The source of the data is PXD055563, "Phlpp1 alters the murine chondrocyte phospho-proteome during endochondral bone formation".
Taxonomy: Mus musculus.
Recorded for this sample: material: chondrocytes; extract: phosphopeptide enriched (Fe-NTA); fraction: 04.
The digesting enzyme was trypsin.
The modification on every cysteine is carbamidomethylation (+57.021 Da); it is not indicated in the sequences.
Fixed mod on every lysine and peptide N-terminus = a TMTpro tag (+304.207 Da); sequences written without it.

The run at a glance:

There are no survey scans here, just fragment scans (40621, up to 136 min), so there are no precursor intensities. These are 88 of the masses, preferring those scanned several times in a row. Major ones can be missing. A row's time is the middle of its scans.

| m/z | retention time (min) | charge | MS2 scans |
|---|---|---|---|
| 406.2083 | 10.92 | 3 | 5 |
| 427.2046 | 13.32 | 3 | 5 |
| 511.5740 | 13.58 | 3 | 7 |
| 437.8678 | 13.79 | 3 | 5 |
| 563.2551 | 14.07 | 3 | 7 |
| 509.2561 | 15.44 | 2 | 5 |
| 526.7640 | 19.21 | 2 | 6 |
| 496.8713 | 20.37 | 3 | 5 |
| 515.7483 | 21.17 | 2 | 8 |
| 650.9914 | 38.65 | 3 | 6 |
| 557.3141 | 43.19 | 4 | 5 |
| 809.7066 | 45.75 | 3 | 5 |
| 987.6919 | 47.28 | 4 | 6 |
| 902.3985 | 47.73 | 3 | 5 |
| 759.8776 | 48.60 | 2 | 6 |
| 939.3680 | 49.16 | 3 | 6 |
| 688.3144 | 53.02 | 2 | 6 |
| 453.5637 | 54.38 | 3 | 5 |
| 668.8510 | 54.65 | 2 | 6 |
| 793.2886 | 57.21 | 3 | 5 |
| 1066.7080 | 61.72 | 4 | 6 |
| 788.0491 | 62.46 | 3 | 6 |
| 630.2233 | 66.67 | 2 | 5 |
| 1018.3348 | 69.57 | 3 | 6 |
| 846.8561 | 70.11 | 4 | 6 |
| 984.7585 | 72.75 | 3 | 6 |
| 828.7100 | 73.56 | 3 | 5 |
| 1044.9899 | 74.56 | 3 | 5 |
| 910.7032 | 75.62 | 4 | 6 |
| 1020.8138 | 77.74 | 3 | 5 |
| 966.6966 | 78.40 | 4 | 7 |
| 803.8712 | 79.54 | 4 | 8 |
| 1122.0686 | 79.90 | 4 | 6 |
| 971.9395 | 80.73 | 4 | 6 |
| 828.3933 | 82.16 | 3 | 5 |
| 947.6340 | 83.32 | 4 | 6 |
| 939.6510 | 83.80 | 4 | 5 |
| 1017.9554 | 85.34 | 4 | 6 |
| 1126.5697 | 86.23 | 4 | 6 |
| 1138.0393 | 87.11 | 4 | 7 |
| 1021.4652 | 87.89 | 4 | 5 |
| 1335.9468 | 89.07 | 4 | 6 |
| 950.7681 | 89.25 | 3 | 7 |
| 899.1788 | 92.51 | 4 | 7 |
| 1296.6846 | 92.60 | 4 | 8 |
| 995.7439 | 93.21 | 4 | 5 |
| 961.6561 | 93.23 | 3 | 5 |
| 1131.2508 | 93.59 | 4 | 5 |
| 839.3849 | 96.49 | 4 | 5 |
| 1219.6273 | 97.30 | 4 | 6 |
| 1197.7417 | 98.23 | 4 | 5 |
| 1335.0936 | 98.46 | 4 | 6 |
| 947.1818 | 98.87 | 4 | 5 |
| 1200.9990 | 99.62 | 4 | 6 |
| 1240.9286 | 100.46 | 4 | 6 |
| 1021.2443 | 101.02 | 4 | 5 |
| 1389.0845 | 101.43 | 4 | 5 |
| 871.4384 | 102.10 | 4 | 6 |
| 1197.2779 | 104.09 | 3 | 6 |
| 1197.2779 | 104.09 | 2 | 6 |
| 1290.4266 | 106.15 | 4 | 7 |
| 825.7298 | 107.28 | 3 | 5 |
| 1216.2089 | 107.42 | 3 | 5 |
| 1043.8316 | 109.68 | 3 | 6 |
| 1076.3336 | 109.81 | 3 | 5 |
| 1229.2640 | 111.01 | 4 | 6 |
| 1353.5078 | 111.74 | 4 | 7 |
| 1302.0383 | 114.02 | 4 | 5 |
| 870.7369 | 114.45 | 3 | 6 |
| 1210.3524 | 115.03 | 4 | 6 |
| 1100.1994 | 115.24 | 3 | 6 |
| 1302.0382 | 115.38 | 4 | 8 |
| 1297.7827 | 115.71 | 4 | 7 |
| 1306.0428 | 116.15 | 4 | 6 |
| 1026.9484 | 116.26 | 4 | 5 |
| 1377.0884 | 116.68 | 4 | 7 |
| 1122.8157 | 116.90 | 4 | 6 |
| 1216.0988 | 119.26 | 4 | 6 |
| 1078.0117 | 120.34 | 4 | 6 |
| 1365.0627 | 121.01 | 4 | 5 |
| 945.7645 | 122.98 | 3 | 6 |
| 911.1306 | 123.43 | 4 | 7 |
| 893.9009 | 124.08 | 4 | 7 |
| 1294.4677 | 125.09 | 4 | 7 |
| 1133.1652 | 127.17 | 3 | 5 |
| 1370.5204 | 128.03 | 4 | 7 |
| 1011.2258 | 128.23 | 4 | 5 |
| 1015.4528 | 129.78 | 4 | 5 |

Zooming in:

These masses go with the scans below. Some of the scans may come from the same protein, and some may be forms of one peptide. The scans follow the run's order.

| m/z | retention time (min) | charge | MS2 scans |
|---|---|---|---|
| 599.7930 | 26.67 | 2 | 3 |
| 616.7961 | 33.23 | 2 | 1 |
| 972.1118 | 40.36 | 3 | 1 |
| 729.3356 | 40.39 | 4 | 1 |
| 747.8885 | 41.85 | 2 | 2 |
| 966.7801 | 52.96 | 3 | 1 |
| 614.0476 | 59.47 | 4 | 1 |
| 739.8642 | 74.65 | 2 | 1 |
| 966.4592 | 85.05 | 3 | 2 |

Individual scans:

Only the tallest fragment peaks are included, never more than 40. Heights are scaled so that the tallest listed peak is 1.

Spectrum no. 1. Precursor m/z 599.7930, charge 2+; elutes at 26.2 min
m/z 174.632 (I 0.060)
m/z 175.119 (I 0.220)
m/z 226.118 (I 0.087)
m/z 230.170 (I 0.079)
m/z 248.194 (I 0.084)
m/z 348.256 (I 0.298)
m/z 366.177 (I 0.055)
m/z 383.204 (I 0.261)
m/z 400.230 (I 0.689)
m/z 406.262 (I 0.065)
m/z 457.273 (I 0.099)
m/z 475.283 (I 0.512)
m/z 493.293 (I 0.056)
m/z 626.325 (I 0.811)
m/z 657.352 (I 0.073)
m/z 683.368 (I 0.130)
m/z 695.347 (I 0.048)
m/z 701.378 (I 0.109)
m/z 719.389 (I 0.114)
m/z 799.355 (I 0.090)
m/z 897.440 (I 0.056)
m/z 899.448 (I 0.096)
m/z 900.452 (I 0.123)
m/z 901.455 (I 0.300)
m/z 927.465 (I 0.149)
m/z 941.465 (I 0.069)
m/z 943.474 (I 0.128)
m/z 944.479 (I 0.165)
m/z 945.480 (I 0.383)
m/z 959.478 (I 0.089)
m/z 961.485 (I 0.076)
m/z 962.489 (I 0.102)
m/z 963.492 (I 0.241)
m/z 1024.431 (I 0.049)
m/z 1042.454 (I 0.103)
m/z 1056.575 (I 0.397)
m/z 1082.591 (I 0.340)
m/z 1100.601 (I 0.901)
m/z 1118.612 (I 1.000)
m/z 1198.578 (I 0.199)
Peak labels: 175.12 -> y1, 400.23 -> y3, 626.33 -> y5, 406.26 -> b1, 799.36 -> b4, 383.20 -> y3-NH3, 695.35 -> y6-H3PO4, 475.28 -> b2-H3PO4, 701.38 -> b4-H3PO4, 1198.58 -> precursor
Rank 1: TS[+79.9663]PEPQR 0.98
Source protein: Large proline-rich protein BAG6 (Bag6, Q9Z1R2)

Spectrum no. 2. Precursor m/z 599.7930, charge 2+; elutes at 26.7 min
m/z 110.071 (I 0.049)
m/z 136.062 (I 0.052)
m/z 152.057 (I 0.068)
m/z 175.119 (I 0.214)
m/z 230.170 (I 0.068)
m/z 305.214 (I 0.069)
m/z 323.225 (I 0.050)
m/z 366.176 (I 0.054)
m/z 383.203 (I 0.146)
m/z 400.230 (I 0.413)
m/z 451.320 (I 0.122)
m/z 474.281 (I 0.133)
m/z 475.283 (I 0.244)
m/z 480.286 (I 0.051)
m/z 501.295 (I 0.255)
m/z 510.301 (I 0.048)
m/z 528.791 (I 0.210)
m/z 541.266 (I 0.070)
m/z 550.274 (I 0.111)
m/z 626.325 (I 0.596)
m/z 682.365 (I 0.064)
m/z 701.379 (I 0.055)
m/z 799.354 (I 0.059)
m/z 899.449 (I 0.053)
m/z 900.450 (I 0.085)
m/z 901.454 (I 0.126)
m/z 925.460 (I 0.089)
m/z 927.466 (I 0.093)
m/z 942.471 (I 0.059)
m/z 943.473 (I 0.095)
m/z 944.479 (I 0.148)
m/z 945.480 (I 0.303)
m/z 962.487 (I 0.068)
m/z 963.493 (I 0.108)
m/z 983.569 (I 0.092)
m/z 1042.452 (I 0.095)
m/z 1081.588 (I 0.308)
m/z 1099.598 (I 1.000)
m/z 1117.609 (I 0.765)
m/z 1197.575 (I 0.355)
The same precursor as scan 1 and at about the same time. Shared peaks include that scan's b4, y1, y3 and y5.
Peak labels: 175.12 -> y1, 400.23 -> y3, 626.33 -> y5, 799.35 -> b4, 383.20 -> y3-NH3, 475.28 -> b2-H3PO4, 701.38 -> b4-H3PO4, 305.21 -> tag ion
Rank 1: TS[+79.9663]PEPQR 0.75; or T[+79.9663]SPEPQR 0.15
The peaks do not settle the modification site.
Source protein: Large proline-rich protein BAG6 (Bag6, Q9Z1R2)

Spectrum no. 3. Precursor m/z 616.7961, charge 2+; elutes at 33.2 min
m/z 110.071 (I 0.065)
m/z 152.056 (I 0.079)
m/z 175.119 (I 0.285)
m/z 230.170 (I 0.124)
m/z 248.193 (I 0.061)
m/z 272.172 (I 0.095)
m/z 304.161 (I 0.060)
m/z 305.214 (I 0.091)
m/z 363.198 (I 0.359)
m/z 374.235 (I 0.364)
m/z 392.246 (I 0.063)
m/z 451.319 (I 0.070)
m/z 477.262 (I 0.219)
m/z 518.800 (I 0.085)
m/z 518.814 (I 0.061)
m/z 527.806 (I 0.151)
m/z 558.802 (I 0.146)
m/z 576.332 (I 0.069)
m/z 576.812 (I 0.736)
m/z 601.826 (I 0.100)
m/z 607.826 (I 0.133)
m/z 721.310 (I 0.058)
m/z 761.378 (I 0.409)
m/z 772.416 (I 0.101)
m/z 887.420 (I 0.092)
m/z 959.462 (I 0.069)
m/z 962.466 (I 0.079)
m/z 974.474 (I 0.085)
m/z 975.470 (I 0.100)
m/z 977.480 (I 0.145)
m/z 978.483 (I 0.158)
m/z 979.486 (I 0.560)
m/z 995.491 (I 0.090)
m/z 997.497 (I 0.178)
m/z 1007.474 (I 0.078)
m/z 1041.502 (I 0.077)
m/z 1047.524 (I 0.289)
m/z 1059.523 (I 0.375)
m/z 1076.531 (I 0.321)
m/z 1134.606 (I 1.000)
Peak labels: 175.12 -> y1, 363.20 -> y3, 761.38 -> y7, 772.42 -> b5-H3PO4, 305.21 -> tag ion
Rank 1: S[+79.9663]PSVDSTR 0.90
Source protein: Splicing regulator ARVCF (Arvcf, P98203)

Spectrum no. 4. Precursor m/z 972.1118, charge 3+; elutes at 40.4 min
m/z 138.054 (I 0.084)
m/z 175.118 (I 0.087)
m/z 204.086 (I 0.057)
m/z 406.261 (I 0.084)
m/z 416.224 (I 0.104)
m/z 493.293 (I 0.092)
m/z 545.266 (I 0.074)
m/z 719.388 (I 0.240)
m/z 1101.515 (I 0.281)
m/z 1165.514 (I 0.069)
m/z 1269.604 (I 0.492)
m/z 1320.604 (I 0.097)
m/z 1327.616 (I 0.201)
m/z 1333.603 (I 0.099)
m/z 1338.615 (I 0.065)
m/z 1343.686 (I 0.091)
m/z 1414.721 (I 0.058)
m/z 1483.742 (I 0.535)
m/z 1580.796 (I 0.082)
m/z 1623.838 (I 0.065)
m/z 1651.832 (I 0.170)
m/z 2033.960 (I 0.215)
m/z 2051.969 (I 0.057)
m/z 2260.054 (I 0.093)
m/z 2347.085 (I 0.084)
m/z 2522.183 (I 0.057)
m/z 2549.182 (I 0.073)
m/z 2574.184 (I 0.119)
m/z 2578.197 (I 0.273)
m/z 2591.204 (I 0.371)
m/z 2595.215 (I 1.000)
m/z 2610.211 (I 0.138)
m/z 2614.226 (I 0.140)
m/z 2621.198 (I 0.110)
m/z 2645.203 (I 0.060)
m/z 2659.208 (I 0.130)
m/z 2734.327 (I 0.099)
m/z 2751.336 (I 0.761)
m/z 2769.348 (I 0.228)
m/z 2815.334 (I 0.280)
Peak labels: 175.12 -> y1, 1165.51 -> y11, 1333.60 -> y13, 406.26 -> b1, 493.29 -> b2, 719.39 -> b4, 1343.69 -> b9, 1414.72 -> b10, 416.22 -> y4-CH4SO, 545.27 -> y5-CH4SO, 1101.52 -> y11-CH4SO, 1269.60 -> y13-CH4SO, 1483.74 -> b11-H3PO4, 1580.80 -> b12-H3PO4, 1651.83 -> b13-H3PO4
Rank 1: TSPEPQRENAS[+79.9663]PAPGTTAEEAM[+15.9949]SR 0.90
Source protein: Large proline-rich protein BAG6 (Bag6, Q9Z1R2)

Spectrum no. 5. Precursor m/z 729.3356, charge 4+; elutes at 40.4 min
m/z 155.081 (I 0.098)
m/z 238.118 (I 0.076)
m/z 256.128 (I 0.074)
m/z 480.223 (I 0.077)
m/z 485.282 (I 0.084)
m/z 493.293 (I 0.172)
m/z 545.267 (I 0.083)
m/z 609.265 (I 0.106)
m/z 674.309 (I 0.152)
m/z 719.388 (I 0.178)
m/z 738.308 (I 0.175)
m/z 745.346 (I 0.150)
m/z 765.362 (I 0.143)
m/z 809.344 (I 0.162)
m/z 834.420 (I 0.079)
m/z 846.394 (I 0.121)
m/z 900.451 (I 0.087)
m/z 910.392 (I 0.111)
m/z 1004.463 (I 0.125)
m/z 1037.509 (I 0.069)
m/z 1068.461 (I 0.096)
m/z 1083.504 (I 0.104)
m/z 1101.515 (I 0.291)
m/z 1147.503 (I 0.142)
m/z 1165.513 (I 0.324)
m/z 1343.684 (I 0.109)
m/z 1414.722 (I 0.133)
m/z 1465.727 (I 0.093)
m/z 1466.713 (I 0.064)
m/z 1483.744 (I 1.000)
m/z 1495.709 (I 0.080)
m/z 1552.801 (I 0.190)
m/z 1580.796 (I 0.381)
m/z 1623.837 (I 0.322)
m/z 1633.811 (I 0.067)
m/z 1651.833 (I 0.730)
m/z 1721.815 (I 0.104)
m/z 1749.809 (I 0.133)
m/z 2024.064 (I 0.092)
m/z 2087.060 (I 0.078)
Same neutral mass as scan 4, in a different charge state and at about the same time. The peaks in common include scan 4's b2, b4, b9, b10 and y11.
Peak labels: 480.22 -> y4, 609.27 -> y5, 738.31 -> y6, 809.34 -> y7, 910.39 -> y8, 1068.46 -> y10, 1165.51 -> y11, 493.29 -> b2, 719.39 -> b4, 1343.68 -> b9, 1414.72 -> b10, 1749.81 -> b13, 545.27 -> y5-CH4SO, 674.31 -> y6-CH4SO, 745.35 -> y7-CH4SO, 846.39 -> y8-CH4SO, 1004.46 -> y10-CH4SO, 1101.52 -> y11-CH4SO, 1147.50 -> y11-H2O, 1483.74 -> b11-H3PO4, 1580.80 -> b12-H3PO4, 1651.83 -> b13-H3PO4, 1721.82 -> a13, 155.08 -> internal PG, 238.12 -> internal PGT-H2O, 256.13 -> internal PGT
Rank 1: TSPEPQRENAS[+79.9663]PAPGTTAEEAM[+15.9949]SR 0.99
Source protein: Large proline-rich protein BAG6 (Bag6, Q9Z1R2)

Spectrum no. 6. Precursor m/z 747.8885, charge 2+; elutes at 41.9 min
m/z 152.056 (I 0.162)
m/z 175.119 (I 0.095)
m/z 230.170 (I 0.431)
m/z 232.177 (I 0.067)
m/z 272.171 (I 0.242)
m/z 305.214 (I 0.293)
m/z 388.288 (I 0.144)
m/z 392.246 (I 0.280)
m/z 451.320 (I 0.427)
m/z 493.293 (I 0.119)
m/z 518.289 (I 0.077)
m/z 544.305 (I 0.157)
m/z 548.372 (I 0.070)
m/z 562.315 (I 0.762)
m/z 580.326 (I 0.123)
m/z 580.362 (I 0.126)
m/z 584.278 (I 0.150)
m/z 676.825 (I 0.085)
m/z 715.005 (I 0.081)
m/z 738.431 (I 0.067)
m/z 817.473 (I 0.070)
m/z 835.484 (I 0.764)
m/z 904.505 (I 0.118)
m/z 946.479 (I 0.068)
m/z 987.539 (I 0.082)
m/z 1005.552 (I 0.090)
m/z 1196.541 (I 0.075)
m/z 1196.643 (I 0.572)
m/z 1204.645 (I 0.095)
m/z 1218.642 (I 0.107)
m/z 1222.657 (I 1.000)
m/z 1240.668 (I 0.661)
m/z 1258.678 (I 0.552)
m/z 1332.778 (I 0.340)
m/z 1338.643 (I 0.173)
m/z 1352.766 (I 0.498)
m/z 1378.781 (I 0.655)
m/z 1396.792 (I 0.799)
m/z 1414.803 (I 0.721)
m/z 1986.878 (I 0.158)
Peak labels: 451.32 -> y1, 548.37 -> y2, 392.25 -> b1, 493.29 -> b2, 580.33 -> b3, 817.47 -> y5-H3PO4, 904.51 -> y6-H3PO4, 1005.55 -> y7-H3PO4, 562.32 -> b3-H2O, 946.48 -> b7-H3PO4, 305.21 -> tag ion
Rank 1: STST[+79.9663]DAPK 0.75; or STS[+79.9663]TDAPK 0.10; or something unlisted 0.15
The peaks do not settle the modification site.
Source protein: Uncharacterized protein (4921513D11Rik, Q9D5W3)

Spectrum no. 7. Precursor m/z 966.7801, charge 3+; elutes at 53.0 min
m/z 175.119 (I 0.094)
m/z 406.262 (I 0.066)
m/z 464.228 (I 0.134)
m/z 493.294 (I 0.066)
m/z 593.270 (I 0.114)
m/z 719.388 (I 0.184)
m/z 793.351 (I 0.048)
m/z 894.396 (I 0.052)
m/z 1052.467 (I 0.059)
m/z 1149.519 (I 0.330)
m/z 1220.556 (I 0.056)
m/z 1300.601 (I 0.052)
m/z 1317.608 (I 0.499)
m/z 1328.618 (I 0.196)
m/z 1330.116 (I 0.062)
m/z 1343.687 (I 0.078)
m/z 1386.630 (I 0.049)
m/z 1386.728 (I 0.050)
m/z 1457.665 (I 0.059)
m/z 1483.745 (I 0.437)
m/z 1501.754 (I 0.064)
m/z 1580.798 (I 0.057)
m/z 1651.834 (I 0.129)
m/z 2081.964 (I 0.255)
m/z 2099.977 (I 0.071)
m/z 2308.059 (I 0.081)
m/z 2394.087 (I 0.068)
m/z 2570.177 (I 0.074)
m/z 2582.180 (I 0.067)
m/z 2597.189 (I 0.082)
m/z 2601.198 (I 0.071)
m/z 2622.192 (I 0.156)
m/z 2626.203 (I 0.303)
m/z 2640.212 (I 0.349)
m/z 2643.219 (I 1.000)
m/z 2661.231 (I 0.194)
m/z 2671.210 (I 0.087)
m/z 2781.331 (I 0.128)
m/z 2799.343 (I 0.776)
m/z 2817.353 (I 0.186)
Compared with scan 5, this peptide measures about 15.99 Da lighter. The peaks in common include scan 5's b2, b4 and b9. Moved by the same mass: that scan's y4 to 464.23, y5 to 593.27, y7 to 793.35, y8 to 894.40, y10 to 1052.47.
Peak labels: 175.12 -> y1, 464.23 -> y4, 593.27 -> y5, 793.35 -> y7, 894.40 -> y8, 1052.47 -> y10, 1149.52 -> y11, 1220.56 -> y12, 1317.61 -> y13, 406.26 -> b1, 493.29 -> b2, 719.39 -> b4, 1343.69 -> b9, 1386.63 -> y14-H3PO4, 1457.67 -> y15-H3PO4, 2081.96 -> y20-H3PO4, 2308.06 -> y22-H3PO4, 1483.75 -> b11-H3PO4, 1580.80 -> b12-H3PO4, 1651.83 -> b13-H3PO4
Rank 1: TSPEPQRENAS[+79.9663]PAPGTTAEEAMSR 0.99
Source protein: Large proline-rich protein BAG6 (Bag6, Q9Z1R2)

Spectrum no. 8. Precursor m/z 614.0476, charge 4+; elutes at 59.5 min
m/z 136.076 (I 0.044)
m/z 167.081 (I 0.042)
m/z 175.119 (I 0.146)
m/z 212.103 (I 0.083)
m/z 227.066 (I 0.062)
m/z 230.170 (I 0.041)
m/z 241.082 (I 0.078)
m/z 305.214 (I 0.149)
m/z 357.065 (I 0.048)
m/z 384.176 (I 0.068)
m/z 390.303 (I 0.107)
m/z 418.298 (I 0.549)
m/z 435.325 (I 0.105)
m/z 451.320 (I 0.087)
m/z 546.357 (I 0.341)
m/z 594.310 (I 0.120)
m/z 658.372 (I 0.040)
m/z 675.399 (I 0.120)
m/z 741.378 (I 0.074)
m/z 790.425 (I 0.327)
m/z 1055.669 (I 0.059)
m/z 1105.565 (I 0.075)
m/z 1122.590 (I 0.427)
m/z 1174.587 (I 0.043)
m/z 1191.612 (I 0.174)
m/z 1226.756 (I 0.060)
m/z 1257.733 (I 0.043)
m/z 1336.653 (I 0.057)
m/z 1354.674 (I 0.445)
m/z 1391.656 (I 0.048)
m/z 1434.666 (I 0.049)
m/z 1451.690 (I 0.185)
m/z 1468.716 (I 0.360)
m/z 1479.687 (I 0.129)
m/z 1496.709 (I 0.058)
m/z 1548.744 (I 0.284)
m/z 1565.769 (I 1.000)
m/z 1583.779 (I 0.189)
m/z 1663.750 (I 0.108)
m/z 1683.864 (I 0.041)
Peak labels: 175.12 -> y1, 594.31 -> y5, 741.38 -> y6, 1122.59 -> y9, 1663.75 -> y13, 418.30 -> b1, 546.36 -> b2, 675.40 -> b3, 790.43 -> b4, 1105.57 -> y9-NH3, 1191.61 -> y10-H3PO4, 1354.67 -> y11-H3PO4, 1468.72 -> y12-H3PO4, 1565.77 -> y13-H3PO4, 658.37 -> b3-NH3, 390.30 -> a1, 212.10 -> internal PN, 136.08 -> Y immonium, 305.21 -> tag ion
Rank 1: LQEDPNYS[+79.9663]PQRFPNAHR 0.99
Source protein: Large proline-rich protein BAG6 (Bag6, Q9Z1R2)

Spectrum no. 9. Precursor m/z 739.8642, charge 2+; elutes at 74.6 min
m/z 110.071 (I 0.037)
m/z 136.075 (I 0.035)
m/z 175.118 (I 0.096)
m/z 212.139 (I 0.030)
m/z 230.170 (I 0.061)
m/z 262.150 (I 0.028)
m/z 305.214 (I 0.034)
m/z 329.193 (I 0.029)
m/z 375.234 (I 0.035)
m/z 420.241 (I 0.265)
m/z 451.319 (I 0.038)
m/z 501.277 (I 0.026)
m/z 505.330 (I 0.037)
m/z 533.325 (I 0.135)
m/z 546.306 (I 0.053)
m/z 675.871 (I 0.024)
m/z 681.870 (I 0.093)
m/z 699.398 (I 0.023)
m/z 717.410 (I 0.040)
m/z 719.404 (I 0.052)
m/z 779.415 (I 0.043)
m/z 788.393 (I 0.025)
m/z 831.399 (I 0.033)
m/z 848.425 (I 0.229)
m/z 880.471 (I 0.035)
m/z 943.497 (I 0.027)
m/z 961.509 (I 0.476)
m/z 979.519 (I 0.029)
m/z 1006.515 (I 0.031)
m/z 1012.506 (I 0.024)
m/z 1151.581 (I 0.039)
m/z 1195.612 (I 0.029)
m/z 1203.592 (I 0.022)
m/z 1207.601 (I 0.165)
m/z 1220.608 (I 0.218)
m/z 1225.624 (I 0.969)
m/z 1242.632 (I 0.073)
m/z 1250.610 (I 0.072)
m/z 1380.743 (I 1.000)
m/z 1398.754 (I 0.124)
Peak labels: 175.12 -> y1, 262.15 -> y2, 375.23 -> y3, 420.24 -> b1, 533.33 -> b2, 717.41 -> b4, 880.47 -> b5, 501.28 -> y5-H3PO4, 848.43 -> y8-H3PO4, 961.51 -> y9-H3PO4, 699.40 -> b4-H2O, 1006.52 -> b7-H3PO4, 505.33 -> a2, 136.08 -> Y immonium, 305.21 -> tag ion
Rank 1: DIPSYGS[+79.9663]LSR 0.99
Source protein: Splicing regulator ARVCF (Arvcf, P98203)

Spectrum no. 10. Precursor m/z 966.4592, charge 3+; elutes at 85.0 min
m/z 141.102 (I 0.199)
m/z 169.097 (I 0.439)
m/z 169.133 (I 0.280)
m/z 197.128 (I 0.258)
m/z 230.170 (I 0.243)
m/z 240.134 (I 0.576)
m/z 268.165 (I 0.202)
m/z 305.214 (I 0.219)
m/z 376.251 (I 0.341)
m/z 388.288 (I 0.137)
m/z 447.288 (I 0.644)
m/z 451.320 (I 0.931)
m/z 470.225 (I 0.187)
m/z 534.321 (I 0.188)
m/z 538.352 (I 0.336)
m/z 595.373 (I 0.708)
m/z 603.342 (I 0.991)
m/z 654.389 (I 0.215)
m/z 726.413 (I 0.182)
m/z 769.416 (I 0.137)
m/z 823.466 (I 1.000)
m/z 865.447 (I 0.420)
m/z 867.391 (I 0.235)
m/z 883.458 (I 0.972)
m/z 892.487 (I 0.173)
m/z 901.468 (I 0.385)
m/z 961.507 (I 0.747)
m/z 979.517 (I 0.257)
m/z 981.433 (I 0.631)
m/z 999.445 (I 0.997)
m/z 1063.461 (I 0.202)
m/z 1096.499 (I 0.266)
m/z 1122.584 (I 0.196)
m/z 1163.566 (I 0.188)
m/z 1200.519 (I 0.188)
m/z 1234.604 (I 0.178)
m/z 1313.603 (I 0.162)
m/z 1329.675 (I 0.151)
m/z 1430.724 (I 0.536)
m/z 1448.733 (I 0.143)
Peak labels: 451.32 -> y1, 538.35 -> y2, 595.37 -> y3, 726.41 -> y4, 823.47 -> y5, 376.25 -> b1, 447.29 -> b2, 534.32 -> b3, 999.45 -> b7, 1096.50 -> b8, 892.49 -> y6-H3PO4, 979.52 -> y7-H3PO4, 603.34 -> b4-H3PO4, 867.39 -> b6-H2O, 901.47 -> b7-H3PO4, 981.43 -> b7-H2O, 141.10 -> internal PA-CO, 169.10 -> internal PA, 169.13 -> internal PV-CO, 197.13 -> internal PV, 240.13 -> internal PAA, 268.17 -> internal PVA, 470.23 -> internal PVASD, 305.21 -> tag ion
Rank 1: AASS[+79.9663]PSNPAALPVASDSS[+79.9663]PMGSK 0.95
Source protein: Retinoic acid-induced protein 1 (Rai1, Q61818)

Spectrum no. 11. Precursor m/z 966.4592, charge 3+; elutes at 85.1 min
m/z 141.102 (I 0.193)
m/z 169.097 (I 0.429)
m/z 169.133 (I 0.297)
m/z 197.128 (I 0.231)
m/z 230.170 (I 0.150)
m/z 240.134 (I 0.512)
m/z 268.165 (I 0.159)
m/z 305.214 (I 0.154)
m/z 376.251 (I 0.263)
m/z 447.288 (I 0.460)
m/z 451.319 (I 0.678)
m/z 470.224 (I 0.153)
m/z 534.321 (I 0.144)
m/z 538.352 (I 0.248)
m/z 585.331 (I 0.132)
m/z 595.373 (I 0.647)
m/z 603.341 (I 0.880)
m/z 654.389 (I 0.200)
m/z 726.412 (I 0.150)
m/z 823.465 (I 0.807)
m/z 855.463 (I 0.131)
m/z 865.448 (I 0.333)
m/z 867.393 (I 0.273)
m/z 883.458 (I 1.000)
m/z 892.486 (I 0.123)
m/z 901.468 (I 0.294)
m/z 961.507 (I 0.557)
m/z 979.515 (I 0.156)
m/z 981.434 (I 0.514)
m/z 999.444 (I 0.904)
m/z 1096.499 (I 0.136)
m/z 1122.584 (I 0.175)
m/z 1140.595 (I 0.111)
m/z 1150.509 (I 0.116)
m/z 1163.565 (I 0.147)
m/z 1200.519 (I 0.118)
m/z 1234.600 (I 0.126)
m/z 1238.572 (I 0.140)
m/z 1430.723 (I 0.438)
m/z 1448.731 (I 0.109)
The same precursor as scan 10 and at about the same time. Recurring here: that scan's b3, b7, b8, y1, y2, y3, y4 and y5.
Peak labels: 451.32 -> y1, 538.35 -> y2, 595.37 -> y3, 726.41 -> y4, 823.47 -> y5, 376.25 -> b1, 447.29 -> b2, 534.32 -> b3, 999.44 -> b7, 1096.50 -> b8, 1238.57 -> b10, 892.49 -> y6-H3PO4, 979.52 -> y7-H3PO4, 603.34 -> b4-H3PO4, 867.39 -> b6-H2O, 901.47 -> b7-H3PO4, 981.43 -> b7-H2O, 1150.51 -> b9-NH3, 1140.60 -> b10-H3PO4, 141.10 -> internal PA-CO, 169.10 -> internal PA, 169.13 -> internal PV-CO, 197.13 -> internal PV, 240.13 -> internal PAA, 268.17 -> internal PVA, 470.22 -> internal PVASD, 305.21 -> tag ion
Rank 1: AASS[+79.9663]PSNPAALPVASDSS[+79.9663]PMGSK 0.95
Source protein: Retinoic acid-induced protein 1 (Rai1, Q61818)

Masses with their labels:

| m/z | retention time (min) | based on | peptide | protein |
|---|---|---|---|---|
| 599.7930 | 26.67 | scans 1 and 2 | TS[+79.9663]PEPQR | Bag6 |
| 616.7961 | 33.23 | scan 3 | S[+79.9663]PSVDSTR | Arvcf |
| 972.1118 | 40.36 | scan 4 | TSPEPQRENAS[+79.9663]PAPGTTAEEAM[+15.9949]SR | Bag6 |
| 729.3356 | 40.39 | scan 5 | TSPEPQRENAS[+79.9663]PAPGTTAEEAM[+15.9949]SR | Bag6 |
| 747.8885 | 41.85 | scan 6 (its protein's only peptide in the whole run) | STST[+79.9663]DAPK (site uncertain) | Uncharacterized protein (Q9D5W3) (rests on one peptide) |
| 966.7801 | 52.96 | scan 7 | TSPEPQRENAS[+79.9663]PAPGTTAEEAMSR | Bag6 |
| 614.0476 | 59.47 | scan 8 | LQEDPNYS[+79.9663]PQRFPNAHR | Bag6 |
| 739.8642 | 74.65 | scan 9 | DIPSYGS[+79.9663]LSR | Arvcf |
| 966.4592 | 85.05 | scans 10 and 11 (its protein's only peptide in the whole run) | AASS[+79.9663]PSNPAALPVASDSS[+79.9663]PMGSK | Rai1 (rests on one peptide) |

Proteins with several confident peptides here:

- Scans 1, 2, 4, 5, 7 and 8: 3 peptides of Large proline-rich protein BAG6 (Bag6, Q9Z1R2). These scans cover residues 985-1008 and 1132-1148 of its 1154 residues.
- Scans 3 and 9: 2 peptides of Splicing regulator ARVCF (Arvcf, P98203). These scans cover residues 199-208 and 345-352 of its 962 residues.